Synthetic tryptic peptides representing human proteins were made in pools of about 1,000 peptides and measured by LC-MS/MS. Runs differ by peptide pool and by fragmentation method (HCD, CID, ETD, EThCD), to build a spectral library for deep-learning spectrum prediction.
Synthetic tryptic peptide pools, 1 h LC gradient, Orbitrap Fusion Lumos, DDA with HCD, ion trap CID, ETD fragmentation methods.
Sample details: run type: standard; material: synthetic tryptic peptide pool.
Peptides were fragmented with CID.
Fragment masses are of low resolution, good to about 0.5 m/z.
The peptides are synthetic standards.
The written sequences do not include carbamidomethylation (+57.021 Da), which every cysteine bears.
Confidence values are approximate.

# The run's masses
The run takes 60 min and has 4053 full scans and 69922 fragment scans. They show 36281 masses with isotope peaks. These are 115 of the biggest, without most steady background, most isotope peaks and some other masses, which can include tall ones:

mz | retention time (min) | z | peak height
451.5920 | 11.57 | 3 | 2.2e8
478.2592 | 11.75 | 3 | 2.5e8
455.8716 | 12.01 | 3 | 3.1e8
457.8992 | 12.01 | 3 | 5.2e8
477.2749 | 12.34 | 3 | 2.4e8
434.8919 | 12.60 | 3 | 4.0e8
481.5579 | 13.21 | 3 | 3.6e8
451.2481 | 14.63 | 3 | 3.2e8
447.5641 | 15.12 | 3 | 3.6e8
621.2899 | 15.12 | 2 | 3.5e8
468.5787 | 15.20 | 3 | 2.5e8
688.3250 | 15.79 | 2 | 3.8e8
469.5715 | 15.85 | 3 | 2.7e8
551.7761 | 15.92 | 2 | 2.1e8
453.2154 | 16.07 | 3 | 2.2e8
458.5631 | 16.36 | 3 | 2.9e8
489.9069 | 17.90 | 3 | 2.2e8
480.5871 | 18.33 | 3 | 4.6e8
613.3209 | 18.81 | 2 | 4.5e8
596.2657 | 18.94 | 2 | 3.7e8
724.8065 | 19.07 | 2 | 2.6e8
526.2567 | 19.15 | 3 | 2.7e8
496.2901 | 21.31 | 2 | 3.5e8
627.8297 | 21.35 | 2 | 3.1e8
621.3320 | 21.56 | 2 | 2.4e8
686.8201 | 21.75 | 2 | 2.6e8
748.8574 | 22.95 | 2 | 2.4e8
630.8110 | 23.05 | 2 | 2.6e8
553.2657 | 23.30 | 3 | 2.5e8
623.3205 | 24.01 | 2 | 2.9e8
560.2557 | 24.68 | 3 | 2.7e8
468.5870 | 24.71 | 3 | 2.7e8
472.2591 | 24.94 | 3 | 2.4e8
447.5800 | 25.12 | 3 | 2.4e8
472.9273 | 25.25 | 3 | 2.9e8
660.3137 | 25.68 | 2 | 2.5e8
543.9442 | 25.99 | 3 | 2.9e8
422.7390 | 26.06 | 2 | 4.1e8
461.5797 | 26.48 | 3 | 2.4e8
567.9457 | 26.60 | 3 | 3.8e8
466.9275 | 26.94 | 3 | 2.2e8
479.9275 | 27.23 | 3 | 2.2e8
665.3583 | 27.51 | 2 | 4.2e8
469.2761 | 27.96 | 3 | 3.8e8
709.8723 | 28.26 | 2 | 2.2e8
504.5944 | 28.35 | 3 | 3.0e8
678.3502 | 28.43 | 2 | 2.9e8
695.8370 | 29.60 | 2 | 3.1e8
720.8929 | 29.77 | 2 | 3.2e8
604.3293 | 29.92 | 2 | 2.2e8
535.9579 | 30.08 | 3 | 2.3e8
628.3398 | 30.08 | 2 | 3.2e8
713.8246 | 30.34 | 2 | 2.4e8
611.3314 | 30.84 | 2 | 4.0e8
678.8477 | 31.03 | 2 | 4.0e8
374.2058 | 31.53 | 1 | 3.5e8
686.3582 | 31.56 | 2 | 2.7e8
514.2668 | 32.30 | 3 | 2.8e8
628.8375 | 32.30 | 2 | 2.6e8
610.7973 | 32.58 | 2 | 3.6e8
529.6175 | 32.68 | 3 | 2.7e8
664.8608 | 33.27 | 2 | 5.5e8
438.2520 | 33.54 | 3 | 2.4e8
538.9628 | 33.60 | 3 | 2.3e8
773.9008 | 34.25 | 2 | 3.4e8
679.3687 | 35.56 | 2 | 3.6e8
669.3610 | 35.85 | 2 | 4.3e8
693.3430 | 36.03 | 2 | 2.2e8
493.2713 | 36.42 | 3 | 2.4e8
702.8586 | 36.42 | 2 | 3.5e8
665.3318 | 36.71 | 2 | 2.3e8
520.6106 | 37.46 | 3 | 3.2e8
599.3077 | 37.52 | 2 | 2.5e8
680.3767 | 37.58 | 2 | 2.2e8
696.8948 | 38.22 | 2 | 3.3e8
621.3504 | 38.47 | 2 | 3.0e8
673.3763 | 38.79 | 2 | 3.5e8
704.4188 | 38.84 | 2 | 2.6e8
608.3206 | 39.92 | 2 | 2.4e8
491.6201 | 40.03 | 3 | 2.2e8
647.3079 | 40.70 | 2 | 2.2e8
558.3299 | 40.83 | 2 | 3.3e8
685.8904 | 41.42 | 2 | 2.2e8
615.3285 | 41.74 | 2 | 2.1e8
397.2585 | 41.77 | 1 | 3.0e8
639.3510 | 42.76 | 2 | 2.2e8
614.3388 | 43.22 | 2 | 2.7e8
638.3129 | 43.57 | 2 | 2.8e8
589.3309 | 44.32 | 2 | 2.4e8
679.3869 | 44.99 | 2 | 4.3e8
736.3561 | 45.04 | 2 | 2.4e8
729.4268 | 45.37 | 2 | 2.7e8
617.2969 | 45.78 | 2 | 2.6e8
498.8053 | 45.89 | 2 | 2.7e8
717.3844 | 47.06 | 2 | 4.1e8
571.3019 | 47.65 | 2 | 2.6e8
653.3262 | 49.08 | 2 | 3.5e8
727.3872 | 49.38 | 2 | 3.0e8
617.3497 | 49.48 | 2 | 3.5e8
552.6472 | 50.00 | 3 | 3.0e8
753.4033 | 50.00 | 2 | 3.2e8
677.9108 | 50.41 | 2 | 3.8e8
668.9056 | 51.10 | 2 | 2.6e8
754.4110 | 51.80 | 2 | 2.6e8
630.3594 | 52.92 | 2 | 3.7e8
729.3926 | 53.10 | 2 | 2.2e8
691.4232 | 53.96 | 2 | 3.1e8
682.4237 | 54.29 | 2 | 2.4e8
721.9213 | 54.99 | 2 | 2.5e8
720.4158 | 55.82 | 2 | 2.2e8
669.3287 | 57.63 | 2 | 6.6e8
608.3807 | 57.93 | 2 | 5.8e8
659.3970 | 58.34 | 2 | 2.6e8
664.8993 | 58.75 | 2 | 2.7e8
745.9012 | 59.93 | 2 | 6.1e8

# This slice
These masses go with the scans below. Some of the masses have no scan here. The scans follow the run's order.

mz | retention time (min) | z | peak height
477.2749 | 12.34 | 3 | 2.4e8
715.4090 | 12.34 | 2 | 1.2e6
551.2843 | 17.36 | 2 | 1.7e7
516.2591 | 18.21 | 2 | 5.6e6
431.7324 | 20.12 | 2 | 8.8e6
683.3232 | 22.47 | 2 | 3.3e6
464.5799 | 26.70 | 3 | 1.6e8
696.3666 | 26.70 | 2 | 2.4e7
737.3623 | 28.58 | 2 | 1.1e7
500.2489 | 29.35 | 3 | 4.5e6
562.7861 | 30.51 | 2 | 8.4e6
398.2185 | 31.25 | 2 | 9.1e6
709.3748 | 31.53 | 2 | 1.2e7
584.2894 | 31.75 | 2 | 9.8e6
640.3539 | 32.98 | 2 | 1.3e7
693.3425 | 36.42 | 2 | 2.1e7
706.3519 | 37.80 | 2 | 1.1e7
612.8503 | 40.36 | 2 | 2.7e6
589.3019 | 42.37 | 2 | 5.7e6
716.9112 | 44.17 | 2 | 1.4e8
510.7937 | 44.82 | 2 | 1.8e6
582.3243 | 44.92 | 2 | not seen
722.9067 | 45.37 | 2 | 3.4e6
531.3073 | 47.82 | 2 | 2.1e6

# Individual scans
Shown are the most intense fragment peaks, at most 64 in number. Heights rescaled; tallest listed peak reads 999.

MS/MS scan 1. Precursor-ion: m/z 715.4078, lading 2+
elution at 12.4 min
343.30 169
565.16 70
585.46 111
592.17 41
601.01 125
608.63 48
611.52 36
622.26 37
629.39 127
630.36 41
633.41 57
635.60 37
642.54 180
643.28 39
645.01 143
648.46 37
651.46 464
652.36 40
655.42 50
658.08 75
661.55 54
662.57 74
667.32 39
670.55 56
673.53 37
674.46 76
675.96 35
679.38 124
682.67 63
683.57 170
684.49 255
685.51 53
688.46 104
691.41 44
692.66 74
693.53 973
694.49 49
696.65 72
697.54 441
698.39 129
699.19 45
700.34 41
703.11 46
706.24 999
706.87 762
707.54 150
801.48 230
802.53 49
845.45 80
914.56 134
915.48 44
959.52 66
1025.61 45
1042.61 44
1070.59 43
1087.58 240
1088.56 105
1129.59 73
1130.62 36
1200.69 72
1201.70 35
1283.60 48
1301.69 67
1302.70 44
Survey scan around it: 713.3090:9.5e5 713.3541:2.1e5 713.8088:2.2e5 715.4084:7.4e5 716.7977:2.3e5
Potential peptides:
* KTASQLSENKPVK: 99%
What each peak is: y3 (343.30); y5 (585.46); y7 (801.48); y8 (914.56); y9 (1042.61); y10 (1129.59); y11 (1200.69); y11 2+ (601.01); y12 (1301.69); y12 2+ (651.46); b6 (629.39); b8 (845.45); b9 (959.52); b10 (1087.58); y9-NH3 (1025.61); b6-H2O (611.52); b10-NH3 (1070.59); a7 (688.46); b12 2+ or y12-H2O 2+ (642.54); p-H2O 2+ (706.24); b6 M+1 (630.36); y7 M+1 (802.53); y8 M+1 (915.48); b10 M+1 (1088.56); y10 M+1 (1130.62); y11 M+1 (1201.70); y12 M+1 (1302.70)

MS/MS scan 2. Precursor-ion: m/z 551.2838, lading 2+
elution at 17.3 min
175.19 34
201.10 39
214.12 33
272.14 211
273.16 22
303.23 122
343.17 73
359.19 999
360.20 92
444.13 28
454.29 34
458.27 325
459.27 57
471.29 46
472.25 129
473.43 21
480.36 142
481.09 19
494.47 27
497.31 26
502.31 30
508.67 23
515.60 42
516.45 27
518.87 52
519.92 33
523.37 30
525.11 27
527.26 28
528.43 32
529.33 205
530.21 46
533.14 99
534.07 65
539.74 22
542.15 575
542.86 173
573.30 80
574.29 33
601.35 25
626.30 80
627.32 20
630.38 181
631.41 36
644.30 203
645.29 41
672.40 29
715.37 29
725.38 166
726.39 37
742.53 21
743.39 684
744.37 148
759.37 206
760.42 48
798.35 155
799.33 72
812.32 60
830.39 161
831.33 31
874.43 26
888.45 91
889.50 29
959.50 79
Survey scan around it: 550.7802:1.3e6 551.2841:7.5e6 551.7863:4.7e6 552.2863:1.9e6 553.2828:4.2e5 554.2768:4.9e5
Potential peptides:
* AAAEETAVSPR: 99%
What each peak is: y1 (175.19); y2 (272.14); y3 (359.19); y4 (458.27); y5 (529.33); y6 (630.38); y7 (759.37); y8 (888.45); y9 (959.50); y9 2+ (480.36); b3 (214.12); b4 (343.17); b5 (472.25); b6 (573.30); b7 (644.30); b8 (743.39); b9 (830.39); b5-H2O (454.29); b7-H2O (626.30); b8-H2O (725.38); b9-H2O (812.32); a8 (715.37); p-H2O 2+ (542.15); y3 M+1 (360.20); y4 M+1 (459.27); b5 M+1 (473.43); y5 M+1 (530.21); b6 M+1 (574.29); y6 M+1 (631.41); b7 M+1 (645.29); b8-H2O M+1 (726.39); b8 M+1 (744.37); y7 M+1 (760.42); b9 M+1 (831.33); y8 M+1 (889.50)

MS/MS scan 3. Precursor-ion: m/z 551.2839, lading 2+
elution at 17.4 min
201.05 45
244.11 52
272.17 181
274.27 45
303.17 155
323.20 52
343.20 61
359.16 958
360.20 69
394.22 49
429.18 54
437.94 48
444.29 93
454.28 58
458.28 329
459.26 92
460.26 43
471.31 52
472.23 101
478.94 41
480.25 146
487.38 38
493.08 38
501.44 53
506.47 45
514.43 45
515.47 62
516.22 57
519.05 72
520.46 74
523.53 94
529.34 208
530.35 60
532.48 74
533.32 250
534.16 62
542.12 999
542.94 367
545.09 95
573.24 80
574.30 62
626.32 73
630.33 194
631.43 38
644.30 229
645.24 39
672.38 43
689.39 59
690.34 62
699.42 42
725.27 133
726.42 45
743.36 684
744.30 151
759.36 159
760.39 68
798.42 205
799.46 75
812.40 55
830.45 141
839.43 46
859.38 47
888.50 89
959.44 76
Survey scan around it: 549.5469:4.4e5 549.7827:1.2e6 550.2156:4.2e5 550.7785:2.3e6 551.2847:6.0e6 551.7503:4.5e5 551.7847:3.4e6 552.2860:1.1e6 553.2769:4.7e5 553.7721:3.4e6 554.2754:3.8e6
Same precursor as scan 2 and at about the same time. The peaks in common include scan 2's y3, y4, y5, y6, y7, y8, y9 and y9 2+.
Potential peptides:
* AAAEETAVSPR: 99%
What each peak is: y2 (272.17); y3 (359.16); y4 (458.28); y5 (529.34); y6 (630.33); y7 (759.36); y8 (888.50); y9 (959.44); y9 2+ (480.25); b4 (343.20); b5 (472.23); b6 (573.24); b7 (644.30); b8 (743.36); b9 (830.45); b5-H2O (454.28); b7-H2O (626.32); b8-H2O (725.27); b9-H2O (812.40); p-H2O 2+ (542.12); y3 M+1 (360.20); y4 M+1 (459.26); y5 M+1 (530.35); y6 M+1 (631.43); b7 M+1 (645.24); b8-H2O M+1 (726.42); b8 M+1 (744.30); y7 M+1 (760.39)

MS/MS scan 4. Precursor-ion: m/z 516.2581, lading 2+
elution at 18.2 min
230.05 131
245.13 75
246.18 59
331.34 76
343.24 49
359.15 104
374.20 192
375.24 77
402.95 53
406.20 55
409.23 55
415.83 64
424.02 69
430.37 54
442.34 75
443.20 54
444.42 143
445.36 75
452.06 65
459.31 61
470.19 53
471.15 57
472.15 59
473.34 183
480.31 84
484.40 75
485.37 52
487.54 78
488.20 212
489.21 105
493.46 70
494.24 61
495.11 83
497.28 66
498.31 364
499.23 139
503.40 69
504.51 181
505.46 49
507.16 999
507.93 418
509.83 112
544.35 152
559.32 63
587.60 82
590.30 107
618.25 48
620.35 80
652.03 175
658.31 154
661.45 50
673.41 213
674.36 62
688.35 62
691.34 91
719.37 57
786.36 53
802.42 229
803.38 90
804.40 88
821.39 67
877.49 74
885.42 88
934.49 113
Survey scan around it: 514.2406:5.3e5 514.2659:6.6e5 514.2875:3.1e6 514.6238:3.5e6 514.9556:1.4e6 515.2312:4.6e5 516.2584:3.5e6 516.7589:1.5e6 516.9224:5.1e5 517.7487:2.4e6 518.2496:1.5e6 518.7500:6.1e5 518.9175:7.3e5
Potential peptides:
* NDEEAVQVK: 99%
What each peak is: y2 (246.18); y3 (374.20); y4 (473.34); y5 (544.35); y6 (673.41); y7 (802.42); y8 2+ (459.31); b2 (230.05); b3 (359.15); b4 (488.20); b5 (559.32); b6 (658.31); b7 (786.36); b8 (885.42); b4-H2O (470.19); b4-NH3 (471.15); p-H2O 2+ (507.16); y6 M+1 (674.36); y7 M+1 (803.38)

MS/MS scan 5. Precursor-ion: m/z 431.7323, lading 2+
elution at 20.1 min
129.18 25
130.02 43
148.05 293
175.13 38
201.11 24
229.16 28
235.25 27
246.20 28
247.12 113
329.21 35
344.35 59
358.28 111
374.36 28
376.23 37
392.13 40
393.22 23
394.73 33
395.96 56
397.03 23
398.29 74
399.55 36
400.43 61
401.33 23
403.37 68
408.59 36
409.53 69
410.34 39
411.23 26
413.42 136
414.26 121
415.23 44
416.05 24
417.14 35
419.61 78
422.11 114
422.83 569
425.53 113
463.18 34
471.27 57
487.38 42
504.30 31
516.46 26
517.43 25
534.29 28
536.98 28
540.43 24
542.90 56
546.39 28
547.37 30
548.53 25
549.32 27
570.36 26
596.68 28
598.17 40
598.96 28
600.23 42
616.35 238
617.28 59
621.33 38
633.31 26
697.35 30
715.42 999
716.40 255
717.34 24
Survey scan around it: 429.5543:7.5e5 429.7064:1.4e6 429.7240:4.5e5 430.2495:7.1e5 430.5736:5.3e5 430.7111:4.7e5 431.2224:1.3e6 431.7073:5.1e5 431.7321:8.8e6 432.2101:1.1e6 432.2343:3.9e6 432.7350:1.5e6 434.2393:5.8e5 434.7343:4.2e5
Potential peptides:
* KLSASEVE: 99%
What each peak is: y1 (148.05); y2 (247.12); y3 (376.23); y4 (463.18); y5 (534.29); y6 (621.33); b3 (329.21); b5 (487.38); b6 (616.35); b7 (715.42); y2-H2O (229.16); b7 2+ or y3-H2O (358.28); p-H2O 2+ (422.83); b6 M+1 (617.28)

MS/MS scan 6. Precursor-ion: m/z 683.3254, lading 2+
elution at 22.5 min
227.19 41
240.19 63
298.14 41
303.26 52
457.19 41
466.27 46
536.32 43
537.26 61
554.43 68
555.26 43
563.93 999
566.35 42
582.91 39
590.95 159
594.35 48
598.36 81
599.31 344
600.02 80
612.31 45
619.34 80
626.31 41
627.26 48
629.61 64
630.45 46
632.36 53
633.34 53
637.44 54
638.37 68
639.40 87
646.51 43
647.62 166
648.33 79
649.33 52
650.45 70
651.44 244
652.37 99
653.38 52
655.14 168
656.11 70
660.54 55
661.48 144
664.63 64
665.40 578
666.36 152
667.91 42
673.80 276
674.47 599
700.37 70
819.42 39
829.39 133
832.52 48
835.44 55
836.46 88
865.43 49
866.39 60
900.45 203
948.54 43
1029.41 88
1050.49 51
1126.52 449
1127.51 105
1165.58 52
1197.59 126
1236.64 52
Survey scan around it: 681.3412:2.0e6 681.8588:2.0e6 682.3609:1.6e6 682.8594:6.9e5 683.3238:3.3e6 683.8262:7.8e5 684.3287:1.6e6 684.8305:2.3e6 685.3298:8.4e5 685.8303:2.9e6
Potential peptides:
* APAPEAED(-18.01)EEVAR: 50%
* APAPEAEDE(-18.01)EVAR: 25%
* APAPEAEDEE(-18.01)VAR: 15%
* another sequence or form: 10%
What each peak is, taking the likeliest candidate: y6 (700.37); y7 (829.39); y8 (900.45); y9 (1029.41); y10 (1126.52); y10 2+ (563.93); y11 (1197.59); y11 2+ (599.31); b3 (240.19); b5 (466.27); b6 (537.26); b7 (666.36); y4-NH3 (457.19); b7-H2O (648.33); a7 (638.37); p-H2O 2+ (674.47); y10 M+1 (1127.51)

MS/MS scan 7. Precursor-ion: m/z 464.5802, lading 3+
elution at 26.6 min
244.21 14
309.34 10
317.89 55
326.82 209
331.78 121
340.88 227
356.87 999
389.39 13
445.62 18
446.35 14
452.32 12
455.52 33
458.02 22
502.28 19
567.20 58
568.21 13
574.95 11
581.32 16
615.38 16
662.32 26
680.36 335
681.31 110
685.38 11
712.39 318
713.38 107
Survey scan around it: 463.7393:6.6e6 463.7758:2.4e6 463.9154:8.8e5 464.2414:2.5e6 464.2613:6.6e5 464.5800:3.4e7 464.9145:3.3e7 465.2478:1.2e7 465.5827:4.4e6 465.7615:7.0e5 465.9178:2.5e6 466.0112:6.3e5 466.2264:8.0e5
Potential peptides:
* LGHGDTVPLEEPK: 90%
What each peak is: y6 (712.39); y6 2+ (356.87); b6 (581.32); b7 (680.36); b7 2+ (340.88); b7-H2O (662.32); b7-H2O 2+ (331.78); b7 M+1 (681.31); y6 M+1 (713.38)

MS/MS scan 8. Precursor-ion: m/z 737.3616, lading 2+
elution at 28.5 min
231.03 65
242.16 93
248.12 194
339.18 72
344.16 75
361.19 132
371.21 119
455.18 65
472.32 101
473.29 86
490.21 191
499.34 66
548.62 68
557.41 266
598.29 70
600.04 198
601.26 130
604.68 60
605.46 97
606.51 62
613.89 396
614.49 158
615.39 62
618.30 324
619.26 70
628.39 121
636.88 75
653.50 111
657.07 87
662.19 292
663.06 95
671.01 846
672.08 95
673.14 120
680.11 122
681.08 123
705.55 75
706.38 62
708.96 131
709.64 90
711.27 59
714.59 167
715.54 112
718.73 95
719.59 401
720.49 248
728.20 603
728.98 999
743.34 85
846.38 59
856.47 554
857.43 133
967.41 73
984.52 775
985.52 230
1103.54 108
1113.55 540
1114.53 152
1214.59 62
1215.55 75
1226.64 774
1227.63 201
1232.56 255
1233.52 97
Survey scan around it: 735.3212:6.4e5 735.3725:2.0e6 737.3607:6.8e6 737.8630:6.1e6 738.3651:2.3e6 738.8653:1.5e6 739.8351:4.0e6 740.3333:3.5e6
Potential peptides:
* LQEKEDLQELND: 99%
What each peak is: y2 (248.12); y3 (361.19); y4 (490.21); y5 (618.30); y7 (846.38); y9 (1103.54); y10 (1232.56); y11 2+ (681.08); b2 (242.16); b3 (371.21); b4 (499.34); b5 (628.39); b6 (743.34); b7 (856.47); b8 (984.52); b9 (1113.55); b9 2+ (557.41); b10 (1226.64); b10 2+ (613.89); b11 2+ (671.01); y2-NH3 (231.03); y3-NH3 (344.16); y4-H2O (472.32); y10-H2O (1214.59); y10-NH3 (1215.55); b8-NH3 (967.41); p-H2O 2+ (728.20); y5 M+1 (619.26); b7 M+1 (857.43); b8 M+1 (985.52); b9 M+1 (1114.53); b10 M+1 (1227.63); y10 M+1 (1233.52)

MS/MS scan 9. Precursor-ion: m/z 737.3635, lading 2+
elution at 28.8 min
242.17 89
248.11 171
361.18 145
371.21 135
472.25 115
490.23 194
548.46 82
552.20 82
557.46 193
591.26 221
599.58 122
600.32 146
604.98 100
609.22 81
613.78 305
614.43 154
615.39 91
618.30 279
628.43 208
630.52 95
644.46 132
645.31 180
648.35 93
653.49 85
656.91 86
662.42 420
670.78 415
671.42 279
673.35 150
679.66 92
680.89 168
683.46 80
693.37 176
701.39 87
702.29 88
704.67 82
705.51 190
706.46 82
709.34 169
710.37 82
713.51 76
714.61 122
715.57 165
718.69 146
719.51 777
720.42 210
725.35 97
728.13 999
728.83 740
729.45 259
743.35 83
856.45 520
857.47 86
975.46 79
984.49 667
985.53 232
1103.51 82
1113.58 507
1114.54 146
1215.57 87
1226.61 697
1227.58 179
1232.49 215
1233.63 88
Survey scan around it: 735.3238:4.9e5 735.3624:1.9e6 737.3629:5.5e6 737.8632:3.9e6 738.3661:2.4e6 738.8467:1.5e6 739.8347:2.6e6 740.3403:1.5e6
The same precursor as scan 8 and at about the same time. Shared peaks include scan 8's b11 2+, y2, y3, y4, y5, y9, y10 and y11 2+.
Potential peptides:
* LQEKEDLQELND: 99%
What each peak is: y2 (248.11); y3 (361.18); y4 (490.23); y5 (618.30); y8 (975.46); y9 (1103.51); y10 (1232.49); y11 2+ (680.89); b2 (242.17); b3 (371.21); b5 (628.43); b6 (743.35); b7 (856.45); b8 (984.49); b9 (1113.58); b9 2+ (557.46); b10 (1226.61); b10 2+ (613.78); b11 2+ (670.78); y4-H2O (472.25); y6-H2O (713.51); y10-NH3 (1215.57); b6-H2O (725.35); a5 or y5-H2O (600.32); p-H2O 2+ (728.13); b7 M+1 (857.47); b8 M+1 (985.53); b9 M+1 (1114.54); b10 M+1 (1227.58); y10 M+1 (1233.63)

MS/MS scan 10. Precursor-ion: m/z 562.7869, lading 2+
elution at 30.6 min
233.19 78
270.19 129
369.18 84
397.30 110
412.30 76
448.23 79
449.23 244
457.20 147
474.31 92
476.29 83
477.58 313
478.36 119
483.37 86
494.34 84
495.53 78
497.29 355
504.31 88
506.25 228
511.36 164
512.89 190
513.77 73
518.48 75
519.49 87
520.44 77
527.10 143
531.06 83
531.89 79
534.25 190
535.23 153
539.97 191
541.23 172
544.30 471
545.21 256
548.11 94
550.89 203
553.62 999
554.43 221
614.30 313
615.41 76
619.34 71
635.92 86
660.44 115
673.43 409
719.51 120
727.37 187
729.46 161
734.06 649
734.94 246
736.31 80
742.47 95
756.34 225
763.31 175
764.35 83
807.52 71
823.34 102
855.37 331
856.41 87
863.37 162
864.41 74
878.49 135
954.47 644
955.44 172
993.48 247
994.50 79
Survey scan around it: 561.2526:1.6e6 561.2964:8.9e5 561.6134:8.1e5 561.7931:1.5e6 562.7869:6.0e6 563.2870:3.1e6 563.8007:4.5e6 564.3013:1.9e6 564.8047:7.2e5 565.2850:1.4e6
Potential peptides:
* AVVVHAGEDDL: 99%
What each peak is: y5 (548.11); y6 (619.34); y7 (756.34); y8 (855.37); y9 (954.47); y9 2+ (477.58); b3 (270.19); b4 (369.18); b5 (506.25); b8 (763.31); b9 (878.49); b10 (993.48); b10 2+ (497.29); y10-H2O 2+ (518.48); p-H2O 2+ (553.62); b8 M+1 (764.35); y8 M+1 (856.41); y9 M+1 (955.44); b10 M+1 (994.50)

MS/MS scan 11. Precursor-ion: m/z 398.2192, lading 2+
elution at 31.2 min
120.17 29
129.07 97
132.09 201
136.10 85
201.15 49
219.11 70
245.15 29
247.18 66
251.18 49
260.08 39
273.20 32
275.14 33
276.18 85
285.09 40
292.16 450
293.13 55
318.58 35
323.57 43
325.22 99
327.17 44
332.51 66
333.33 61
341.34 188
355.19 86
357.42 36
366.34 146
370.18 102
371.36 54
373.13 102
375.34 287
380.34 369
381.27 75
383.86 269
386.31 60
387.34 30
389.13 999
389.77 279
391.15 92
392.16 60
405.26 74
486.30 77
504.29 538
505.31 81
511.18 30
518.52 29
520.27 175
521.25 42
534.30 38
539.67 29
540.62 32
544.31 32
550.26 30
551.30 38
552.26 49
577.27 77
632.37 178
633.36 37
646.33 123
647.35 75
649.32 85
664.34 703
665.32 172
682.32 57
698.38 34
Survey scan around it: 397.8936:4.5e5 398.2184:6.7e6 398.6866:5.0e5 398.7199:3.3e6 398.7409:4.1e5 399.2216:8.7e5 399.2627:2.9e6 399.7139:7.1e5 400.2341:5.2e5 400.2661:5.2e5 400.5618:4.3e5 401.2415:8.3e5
Potential peptides:
* YKIDGSL: 99%
What each peak is: y1 (132.09); y2 (219.11); y3 (276.18); y4 (391.15); y5 (504.29); y6 (632.37); b2 (292.16); b3 (405.26); b4 (520.27); b5 (577.27); b6 (664.34); y2-H2O (201.15); y4-H2O (373.13); y5-H2O (486.30); b2-NH3 (275.14); b6-H2O (646.33); p-H2O 2+ (389.13); y5 M+1 (505.31); b4 M+1 (521.25); y6 M+1 (633.36); b6 M+1 (665.32)

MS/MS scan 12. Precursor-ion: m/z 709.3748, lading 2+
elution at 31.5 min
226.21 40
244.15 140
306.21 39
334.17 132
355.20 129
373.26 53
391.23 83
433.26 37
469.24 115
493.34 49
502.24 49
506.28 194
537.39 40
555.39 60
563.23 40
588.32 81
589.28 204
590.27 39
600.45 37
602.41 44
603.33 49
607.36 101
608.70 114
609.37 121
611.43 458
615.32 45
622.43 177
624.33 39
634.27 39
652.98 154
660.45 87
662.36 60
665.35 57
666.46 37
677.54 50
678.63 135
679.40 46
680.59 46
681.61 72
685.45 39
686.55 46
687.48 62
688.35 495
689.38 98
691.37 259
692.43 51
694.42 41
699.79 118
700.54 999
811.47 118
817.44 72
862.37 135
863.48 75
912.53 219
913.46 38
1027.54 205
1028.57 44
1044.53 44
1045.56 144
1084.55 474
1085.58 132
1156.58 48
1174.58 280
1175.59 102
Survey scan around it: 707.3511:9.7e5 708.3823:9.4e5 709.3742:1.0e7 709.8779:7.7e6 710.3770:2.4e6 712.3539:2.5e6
Potential peptides:
* (+26.02)-LGHGDTVPLEEPK: 80%
* another sequence or form: 20%
What each peak is: y2 (244.15); y4 (502.24); y5 (615.32); y7 (811.47); y8 (912.53); y9 (1027.54); y10 (1084.55); y11 2+ (611.43); b3 (334.17); b4 (391.23); b5 (506.28); b6 (607.36); b10 (1045.56); b11 (1174.58); y2-H2O (226.21); y3-H2O (355.20); y6-H2O (694.42); b6-H2O (589.28); b7-H2O (688.35); b11-H2O (1156.58); a3 (306.21); p-H2O 2+ (700.54); b7-H2O M+1 (689.38); y8 M+1 (913.46); y9 M+1 (1028.57); y10 M+1 (1085.58); b11 M+1 (1175.59)

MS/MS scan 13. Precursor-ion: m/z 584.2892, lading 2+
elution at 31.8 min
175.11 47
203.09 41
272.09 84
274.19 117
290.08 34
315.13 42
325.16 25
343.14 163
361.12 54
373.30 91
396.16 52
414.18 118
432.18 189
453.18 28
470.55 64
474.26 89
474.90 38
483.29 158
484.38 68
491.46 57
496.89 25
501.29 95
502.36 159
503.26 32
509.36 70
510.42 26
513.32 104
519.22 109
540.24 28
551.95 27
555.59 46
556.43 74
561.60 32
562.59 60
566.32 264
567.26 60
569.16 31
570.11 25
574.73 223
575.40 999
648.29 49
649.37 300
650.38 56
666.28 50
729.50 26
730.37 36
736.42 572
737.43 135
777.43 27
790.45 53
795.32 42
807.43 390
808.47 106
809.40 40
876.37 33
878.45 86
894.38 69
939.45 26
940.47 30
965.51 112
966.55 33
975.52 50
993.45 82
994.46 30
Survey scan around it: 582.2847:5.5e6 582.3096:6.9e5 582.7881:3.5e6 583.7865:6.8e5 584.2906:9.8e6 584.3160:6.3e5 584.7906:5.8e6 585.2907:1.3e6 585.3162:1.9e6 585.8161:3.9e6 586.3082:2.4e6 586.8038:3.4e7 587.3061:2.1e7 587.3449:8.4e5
Potential peptides:
* SDSAASFEVVR: 99%
What each peak is: y2 (274.19); y3 (373.30); y4 (502.36); y5 (649.37); y5 2+ (325.16); y6 (736.42); y7 (807.43); y8 (878.45); y9 (965.51); y9 2+ (483.29); b2 (203.09); b3 (290.08); b4 (361.12); b5 (432.18); b6 (519.22); b7 (666.28); b8 (795.32); b9 (894.38); b10 (993.45); y7-NH3 (790.45); y9-H2O 2+ (474.26); b3-H2O (272.09); b4-H2O (343.14); b5-H2O (414.18); b6-H2O (501.29); b7-H2O (648.29); b9-H2O (876.37); b10-H2O (975.52); p-H2O 2+ (575.40); y4 M+1 (503.26); y5 M+1 (650.38); y6 M+1 (737.43); y7 M+1 (808.47); y9 M+1 (966.55); b10 M+1 (994.46)

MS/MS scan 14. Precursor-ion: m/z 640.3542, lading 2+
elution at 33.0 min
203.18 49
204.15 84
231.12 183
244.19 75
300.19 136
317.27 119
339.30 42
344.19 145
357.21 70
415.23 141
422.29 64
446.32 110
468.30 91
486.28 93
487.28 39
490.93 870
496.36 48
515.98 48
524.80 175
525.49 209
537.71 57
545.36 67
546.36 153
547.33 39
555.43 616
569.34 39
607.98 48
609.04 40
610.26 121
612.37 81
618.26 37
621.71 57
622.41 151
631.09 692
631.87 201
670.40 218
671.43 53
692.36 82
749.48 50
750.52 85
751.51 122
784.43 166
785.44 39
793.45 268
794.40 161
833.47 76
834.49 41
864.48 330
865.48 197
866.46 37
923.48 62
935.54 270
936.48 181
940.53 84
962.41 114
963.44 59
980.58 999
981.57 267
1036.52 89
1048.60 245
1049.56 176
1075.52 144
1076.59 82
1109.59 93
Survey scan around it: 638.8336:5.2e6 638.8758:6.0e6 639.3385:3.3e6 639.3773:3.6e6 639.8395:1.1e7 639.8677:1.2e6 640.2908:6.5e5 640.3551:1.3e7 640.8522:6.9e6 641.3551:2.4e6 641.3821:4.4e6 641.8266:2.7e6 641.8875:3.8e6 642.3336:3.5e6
Potential peptides:
* AVEPVNPSELPK: 99%
What each peak is: y2 (244.19); y3 (357.21); y4 (486.28); y6 (670.40); y7 (784.43); y9 (980.58); y9 2+ (490.93); y10 (1109.59); y10 2+ (555.43); b3 (300.19); b5 (496.36); b6 (610.26); b9 (923.48); b10 (1036.52); y3-H2O (339.30); a5 or y4-H2O (468.30); p-H2O 2+ (631.09); y4 M+1 (487.28); y6 M+1 (671.43); y7 M+1 (785.44); y9 M+1 (981.57)

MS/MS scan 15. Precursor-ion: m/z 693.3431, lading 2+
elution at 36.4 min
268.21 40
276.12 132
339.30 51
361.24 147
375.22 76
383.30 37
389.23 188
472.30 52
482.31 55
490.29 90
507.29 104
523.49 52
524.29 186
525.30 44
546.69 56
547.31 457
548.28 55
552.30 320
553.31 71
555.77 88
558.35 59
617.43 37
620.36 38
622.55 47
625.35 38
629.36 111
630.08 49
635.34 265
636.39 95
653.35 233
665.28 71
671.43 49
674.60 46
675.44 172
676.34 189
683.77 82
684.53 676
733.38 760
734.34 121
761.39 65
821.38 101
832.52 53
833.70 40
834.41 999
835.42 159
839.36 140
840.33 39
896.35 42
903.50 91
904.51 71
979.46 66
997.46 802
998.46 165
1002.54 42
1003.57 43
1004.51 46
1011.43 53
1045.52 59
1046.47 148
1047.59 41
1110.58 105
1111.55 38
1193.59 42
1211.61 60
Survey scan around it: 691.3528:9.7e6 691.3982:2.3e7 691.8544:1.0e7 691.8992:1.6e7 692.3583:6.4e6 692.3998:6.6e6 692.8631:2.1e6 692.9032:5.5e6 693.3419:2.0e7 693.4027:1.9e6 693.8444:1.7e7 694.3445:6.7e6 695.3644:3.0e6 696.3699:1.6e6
Potential peptides:
* AGFLYTGEGDTVR: 99%
What each peak is: y3 (375.22); y4 (490.29); y5 (547.31); y6 (676.34); y7 (733.38); y8 (834.41); y9 (997.46); y10 (1110.58); y10 2+ (555.77); y11 2+ (629.36); b3 (276.12); b4 (389.23); b5 (552.30); b6 (653.35); b8 (839.36); b9 (896.35); b10 (1011.43); b12 (1211.61); y4-H2O (472.30); y9-H2O (979.46); b6-H2O (635.34); b8-H2O (821.38); b12-H2O (1193.59); a4 (361.24); a5 (524.29); a6 (625.35); p-H2O 2+ (684.53); y5 M+1 (548.28); b5 M+1 (553.31); b6-H2O M+1 (636.39); y7 M+1 (734.34); y8 M+1 (835.42); b8 M+1 (840.33); y9 M+1 (998.46); y10 M+1 (1111.55)

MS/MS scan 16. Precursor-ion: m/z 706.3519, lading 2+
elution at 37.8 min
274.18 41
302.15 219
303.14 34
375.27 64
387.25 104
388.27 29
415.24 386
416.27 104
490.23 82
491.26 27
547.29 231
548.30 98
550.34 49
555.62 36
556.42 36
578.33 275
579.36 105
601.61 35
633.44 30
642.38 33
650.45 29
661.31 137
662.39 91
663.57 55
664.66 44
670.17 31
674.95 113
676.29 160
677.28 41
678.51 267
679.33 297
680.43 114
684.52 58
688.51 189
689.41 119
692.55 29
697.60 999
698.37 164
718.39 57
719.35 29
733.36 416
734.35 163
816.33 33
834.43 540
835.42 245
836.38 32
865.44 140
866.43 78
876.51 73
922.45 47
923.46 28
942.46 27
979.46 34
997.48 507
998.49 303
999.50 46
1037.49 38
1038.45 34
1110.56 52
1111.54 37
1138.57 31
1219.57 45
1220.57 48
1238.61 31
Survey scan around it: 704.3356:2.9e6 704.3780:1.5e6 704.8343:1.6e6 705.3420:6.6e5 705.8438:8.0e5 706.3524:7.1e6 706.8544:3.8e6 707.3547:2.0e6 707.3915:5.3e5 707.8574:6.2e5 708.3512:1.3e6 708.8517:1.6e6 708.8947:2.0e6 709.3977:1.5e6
Compared with scan 15, the neutral mass is about 26.02 Da heavier. The peaks in common include scan 15's y3, y4, y5, y6, y7, y8 and y9. Moved by the same mass: scan 15's b3 to 302.15, b4 to 415.24, b5 to 578.33, b6 to 679.33, b8 to 865.44.
Potential peptides:
* (+26.02)-AGFLYTGEGDTVR: 85%
* another sequence or form: 15%
What each peak is: y3 (375.27); y4 (490.23); y5 (547.29); y6 (676.29); y7 (733.36); y8 (834.43); y9 (997.48); b3 (302.15); b4 (415.24); b5 (578.33); b6 (679.33); b8 (865.44); b9 (922.45); b10 (1037.49); b11 (1138.57); y8-H2O (816.33); y9-H2O (979.46); b6-H2O (661.31); b7-H2O (718.39); b12-H2O (1219.57); a4 (387.25); a5 (550.34); p-H2O 2+ (697.60); b4 M+1 (416.27); y4 M+1 (491.26); y5 M+1 (548.30); b5 M+1 (579.36); y6 M+1 (677.28); b6 M+1 (680.43); b7-H2O M+1 (719.35); y7 M+1 (734.35); y8 M+1 (835.42); b8 M+1 (866.43); b9 M+1 (923.46); y9 M+1 (998.49)

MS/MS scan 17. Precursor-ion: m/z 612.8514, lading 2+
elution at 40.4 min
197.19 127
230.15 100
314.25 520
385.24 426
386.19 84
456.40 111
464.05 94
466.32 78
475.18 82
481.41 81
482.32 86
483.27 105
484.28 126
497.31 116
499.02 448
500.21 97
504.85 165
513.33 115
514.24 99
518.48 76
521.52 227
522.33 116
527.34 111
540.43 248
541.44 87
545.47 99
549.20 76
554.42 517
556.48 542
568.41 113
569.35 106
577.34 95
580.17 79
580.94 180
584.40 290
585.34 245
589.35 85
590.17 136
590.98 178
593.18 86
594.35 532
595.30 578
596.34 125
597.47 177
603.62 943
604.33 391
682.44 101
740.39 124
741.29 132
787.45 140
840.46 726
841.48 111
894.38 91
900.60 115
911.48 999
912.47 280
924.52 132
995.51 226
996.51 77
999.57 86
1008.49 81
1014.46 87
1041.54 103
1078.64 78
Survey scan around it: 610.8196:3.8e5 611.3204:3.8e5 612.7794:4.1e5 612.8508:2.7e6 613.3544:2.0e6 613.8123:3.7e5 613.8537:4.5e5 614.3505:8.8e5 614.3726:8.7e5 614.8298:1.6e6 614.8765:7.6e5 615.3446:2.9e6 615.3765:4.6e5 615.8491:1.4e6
Potential peptides:
* TKAPDDLVAPVV: 99%
What each peak is: y3 (314.25); y4 (385.24); y5 (484.28); y6 (597.47); y9 (924.52); y10 (995.51); b2 (230.15); b5 (513.33); b7 (741.29); b8 (840.46); b9 (911.48); b10 (1008.49); b11 2+ (554.42); y5-H2O (466.32); b9-NH3 (894.38); p-H2O 2+ (603.62); y4 M+1 (386.19); b8 M+1 (841.48); b9 M+1 (912.47); y10 M+1 (996.51)

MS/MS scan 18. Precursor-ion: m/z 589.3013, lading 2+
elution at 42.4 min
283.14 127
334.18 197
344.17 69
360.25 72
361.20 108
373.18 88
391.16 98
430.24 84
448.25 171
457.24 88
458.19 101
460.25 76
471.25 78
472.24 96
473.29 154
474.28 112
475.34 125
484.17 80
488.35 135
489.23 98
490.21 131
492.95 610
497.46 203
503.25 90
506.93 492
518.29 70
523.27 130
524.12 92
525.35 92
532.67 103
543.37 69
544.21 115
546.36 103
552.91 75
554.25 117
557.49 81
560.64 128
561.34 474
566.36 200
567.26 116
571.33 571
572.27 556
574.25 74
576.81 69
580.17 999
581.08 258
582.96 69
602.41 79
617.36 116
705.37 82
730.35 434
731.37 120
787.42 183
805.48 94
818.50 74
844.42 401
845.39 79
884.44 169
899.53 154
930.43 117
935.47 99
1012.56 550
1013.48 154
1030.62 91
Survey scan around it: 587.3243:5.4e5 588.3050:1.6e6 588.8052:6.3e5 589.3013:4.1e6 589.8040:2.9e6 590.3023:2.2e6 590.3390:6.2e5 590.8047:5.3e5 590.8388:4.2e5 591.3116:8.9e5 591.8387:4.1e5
Potential peptides:
* KPFDEIGGPAF: 99%
What each peak is: y3 (334.18); y4 (391.16); y5 (448.25); y6 (561.34); y8 (805.48); b4 (488.35); b5 (617.36); b6 (730.35); b7 (787.42); b8 (844.42); b10 (1012.56); b10 2+ (506.93); y6-H2O (543.37); b4-NH3 (471.25); a4 (460.25); b3 or y4-H2O (373.18); p-H2O 2+ (580.17); b6 M+1 (731.37); b8 M+1 (845.39); b10 M+1 (1013.48)

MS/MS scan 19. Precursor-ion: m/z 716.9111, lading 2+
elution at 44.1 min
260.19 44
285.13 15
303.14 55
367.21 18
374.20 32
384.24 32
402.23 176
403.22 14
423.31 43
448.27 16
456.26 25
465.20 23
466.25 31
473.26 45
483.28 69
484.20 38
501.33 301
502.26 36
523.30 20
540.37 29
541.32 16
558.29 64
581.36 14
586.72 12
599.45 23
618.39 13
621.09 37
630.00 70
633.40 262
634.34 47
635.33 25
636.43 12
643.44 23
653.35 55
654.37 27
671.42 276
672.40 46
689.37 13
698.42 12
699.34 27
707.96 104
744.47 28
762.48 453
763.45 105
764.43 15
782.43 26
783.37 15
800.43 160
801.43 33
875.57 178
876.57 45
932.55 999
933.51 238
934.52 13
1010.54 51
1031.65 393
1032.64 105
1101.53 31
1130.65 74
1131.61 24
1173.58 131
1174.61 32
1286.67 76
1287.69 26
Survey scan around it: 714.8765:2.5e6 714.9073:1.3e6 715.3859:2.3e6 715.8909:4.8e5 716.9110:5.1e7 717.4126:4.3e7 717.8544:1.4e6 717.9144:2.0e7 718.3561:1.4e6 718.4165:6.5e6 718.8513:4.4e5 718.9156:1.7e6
Potential peptides:
* SSQVVGIEPLYIK: 99%
What each peak is: y2 (260.19); y3 (423.31); y5 (633.40); y6 (762.48); y7 (875.57); y8 (932.55); y9 (1031.65); y10 (1130.65); y11 2+ (630.00); b3 (303.14); b4 (402.23); b5 (501.33); b6 (558.29); b7 (671.42); b8 (800.43); b10 (1010.54); b11 (1173.58); b12 (1286.67); y6-H2O (744.47); b3-H2O (285.13); b4-H2O (384.24); b5-H2O (483.28); b6-H2O (540.37); b7-H2O (653.35); b8-H2O (782.43); a4 (374.20); a5 (473.26); a7 (643.44); p-H2O 2+ (707.96); b4 M+1 (403.22); b5 M+1 (502.26); y5 M+1 (634.34); b7 M+1 (672.40); y6 M+1 (763.45); b8 M+1 (801.43); y7 M+1 (876.57); y8 M+1 (933.51); y9 M+1 (1032.64); y10 M+1 (1131.61); b11 M+1 (1174.61); b12 M+1 (1287.69)

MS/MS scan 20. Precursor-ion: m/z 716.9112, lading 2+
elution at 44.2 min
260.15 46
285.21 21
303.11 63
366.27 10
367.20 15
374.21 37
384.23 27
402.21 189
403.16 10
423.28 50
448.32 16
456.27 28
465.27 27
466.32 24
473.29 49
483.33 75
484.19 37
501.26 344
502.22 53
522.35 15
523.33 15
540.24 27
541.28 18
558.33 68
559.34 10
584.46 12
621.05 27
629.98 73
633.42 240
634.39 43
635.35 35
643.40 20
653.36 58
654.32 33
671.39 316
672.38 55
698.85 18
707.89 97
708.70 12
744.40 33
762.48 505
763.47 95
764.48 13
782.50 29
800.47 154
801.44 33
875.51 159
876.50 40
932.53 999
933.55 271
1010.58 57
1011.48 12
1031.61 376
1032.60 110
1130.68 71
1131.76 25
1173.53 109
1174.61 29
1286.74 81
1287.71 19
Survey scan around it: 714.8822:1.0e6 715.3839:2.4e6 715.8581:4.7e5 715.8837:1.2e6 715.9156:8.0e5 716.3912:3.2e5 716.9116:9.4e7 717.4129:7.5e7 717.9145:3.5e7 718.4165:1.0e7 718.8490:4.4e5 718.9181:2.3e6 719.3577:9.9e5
The same precursor as scan 19 and at about the same time. Recurring here: scan 19's y3, y5, y6, y7, y8, y9, y10 and y11 2+.
Potential peptides:
* SSQVVGIEPLYIK: 99%
What each peak is: y2 (260.15); y3 (423.28); y5 (633.42); y6 (762.48); y7 (875.51); y8 (932.53); y9 (1031.61); y10 (1130.68); y11 2+ (629.98); b3 (303.11); b4 (402.21); b5 (501.26); b6 (558.33); b7 (671.39); b8 (800.47); b10 (1010.58); b11 (1173.53); b12 (1286.74); y6-H2O (744.40); b3-H2O (285.21); b4-H2O (384.23); b5-H2O (483.33); b6-H2O (540.24); b7-H2O (653.36); b8-H2O (782.50); a4 (374.21); a5 (473.29); a7 (643.40); p-H2O 2+ (707.89); b4 M+1 (403.16); b5 M+1 (502.22); b6 M+1 (559.34); y5 M+1 (634.39); b7 M+1 (672.38); y6 M+1 (763.47); b8 M+1 (801.44); y7 M+1 (876.50); y8 M+1 (933.55); b10 M+1 (1011.48); y9 M+1 (1032.60); y10 M+1 (1131.76); b11 M+1 (1174.61); b12 M+1 (1287.71)

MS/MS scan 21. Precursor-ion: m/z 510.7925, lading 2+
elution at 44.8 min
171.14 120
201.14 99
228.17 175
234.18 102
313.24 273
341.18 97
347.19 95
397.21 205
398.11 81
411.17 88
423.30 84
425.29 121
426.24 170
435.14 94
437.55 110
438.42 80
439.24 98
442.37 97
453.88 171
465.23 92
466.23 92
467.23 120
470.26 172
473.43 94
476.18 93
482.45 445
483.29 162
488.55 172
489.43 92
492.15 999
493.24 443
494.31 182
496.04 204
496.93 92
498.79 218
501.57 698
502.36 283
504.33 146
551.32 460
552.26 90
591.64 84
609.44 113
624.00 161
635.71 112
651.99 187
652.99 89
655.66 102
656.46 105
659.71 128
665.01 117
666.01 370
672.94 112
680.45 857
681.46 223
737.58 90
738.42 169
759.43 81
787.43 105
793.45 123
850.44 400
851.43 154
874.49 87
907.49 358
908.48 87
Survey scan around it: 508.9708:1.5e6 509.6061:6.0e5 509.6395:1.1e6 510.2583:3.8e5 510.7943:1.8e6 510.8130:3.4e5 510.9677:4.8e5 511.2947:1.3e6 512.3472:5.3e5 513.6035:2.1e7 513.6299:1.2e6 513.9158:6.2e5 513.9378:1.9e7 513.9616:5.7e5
Potential peptides:
* IGGLEGFLSK: 99%
What each peak is: y2 (234.18); y3 (347.19); y4 (494.31); y5 (551.32); y6 (680.45); y7 (793.45); y7 2+ (397.21); y8 (850.44); y9 (907.49); b2 (171.14); b3 (228.17); b4 (341.18); b5 (470.26); b8 (787.43); b9 (874.49); a4 (313.24); p-H2O 2+ (501.57); y5 M+1 (552.26); y6 M+1 (681.46); y8 M+1 (851.43); y9 M+1 (908.48)

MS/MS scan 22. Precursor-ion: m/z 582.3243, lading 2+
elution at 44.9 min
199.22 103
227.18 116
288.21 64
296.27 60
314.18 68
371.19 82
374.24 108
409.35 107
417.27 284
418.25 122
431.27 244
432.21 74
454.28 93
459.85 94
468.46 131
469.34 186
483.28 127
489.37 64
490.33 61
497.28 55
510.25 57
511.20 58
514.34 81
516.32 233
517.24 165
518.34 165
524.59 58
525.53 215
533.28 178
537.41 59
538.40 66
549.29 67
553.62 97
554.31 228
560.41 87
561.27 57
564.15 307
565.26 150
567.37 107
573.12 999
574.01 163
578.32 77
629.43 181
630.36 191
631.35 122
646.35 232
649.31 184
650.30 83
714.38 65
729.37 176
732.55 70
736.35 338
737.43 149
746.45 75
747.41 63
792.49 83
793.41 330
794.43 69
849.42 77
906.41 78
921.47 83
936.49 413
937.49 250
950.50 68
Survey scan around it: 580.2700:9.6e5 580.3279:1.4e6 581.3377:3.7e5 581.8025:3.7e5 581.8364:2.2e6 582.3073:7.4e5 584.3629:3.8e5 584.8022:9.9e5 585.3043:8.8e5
Potential peptides:
* EIEYLVELR: 99%
What each peak is: y2 (288.21); y3 (417.27); y4 (516.32); y5 (629.43); y6 (792.49); y7 (921.47); b5-H2O (630.36); b6-H2O (729.37); p-H2O 2+ (573.12)

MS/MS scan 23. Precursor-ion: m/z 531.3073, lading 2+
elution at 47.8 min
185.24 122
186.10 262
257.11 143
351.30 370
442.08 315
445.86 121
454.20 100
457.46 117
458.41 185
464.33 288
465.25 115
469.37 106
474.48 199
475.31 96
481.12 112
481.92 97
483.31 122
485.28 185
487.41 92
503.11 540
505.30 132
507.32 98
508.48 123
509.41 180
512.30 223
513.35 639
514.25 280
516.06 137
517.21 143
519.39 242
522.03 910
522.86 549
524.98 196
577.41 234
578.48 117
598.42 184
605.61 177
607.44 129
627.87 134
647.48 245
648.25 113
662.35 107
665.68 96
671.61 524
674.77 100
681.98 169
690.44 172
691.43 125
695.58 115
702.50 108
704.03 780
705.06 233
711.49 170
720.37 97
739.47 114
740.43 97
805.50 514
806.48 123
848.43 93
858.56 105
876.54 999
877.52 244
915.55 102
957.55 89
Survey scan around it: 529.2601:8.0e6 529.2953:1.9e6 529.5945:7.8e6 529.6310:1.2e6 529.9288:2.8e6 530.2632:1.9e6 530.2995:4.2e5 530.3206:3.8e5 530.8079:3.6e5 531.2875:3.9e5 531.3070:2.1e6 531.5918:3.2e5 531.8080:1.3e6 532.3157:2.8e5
Potential peptides:
* NAADLLIFGK: 99%
What each peak is: y3 (351.30); y4 (464.33); y5 (577.41); y6 (690.44); y7 (805.50); y8 (876.54); y9 2+ (474.48); b2 (186.10); b3 (257.11); b5 (485.28); b6 (598.42); b7 (711.49); b9 (915.55); b8 or y8-H2O (858.56); p-H2O 2+ (522.03); y4 M+1 (465.25); y5 M+1 (578.48); y7 M+1 (806.48); y8 M+1 (877.52)

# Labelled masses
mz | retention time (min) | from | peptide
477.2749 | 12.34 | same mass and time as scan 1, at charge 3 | KTASQLSENKPVK
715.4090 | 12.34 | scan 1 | KTASQLSENKPVK
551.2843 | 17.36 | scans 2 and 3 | AAAEETAVSPR
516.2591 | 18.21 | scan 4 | NDEEAVQVK
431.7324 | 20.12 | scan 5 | KLSASEVE
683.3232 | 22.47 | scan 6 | APAPEAED(-18.01)EEVAR (site uncertain)
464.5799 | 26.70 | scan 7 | LGHGDTVPLEEPK
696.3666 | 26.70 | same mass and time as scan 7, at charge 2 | LGHGDTVPLEEPK
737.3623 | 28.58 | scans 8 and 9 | LQEKEDLQELND
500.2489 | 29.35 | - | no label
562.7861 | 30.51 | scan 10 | AVVVHAGEDDL
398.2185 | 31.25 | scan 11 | YKIDGSL
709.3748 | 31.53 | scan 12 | (+26.02)-LGHGDTVPLEEPK (uncertain)
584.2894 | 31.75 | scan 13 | SDSAASFEVVR
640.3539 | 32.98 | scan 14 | AVEPVNPSELPK
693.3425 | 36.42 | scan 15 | AGFLYTGEGDTVR
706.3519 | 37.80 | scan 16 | (+26.02)-AGFLYTGEGDTVR
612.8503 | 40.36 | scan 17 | TKAPDDLVAPVV
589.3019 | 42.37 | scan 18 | KPFDEIGGPAF
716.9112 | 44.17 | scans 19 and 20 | SSQVVGIEPLYIK
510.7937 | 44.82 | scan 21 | IGGLEGFLSK
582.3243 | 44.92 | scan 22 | EIEYLVELR
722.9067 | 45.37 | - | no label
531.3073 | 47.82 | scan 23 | NAADLLIFGK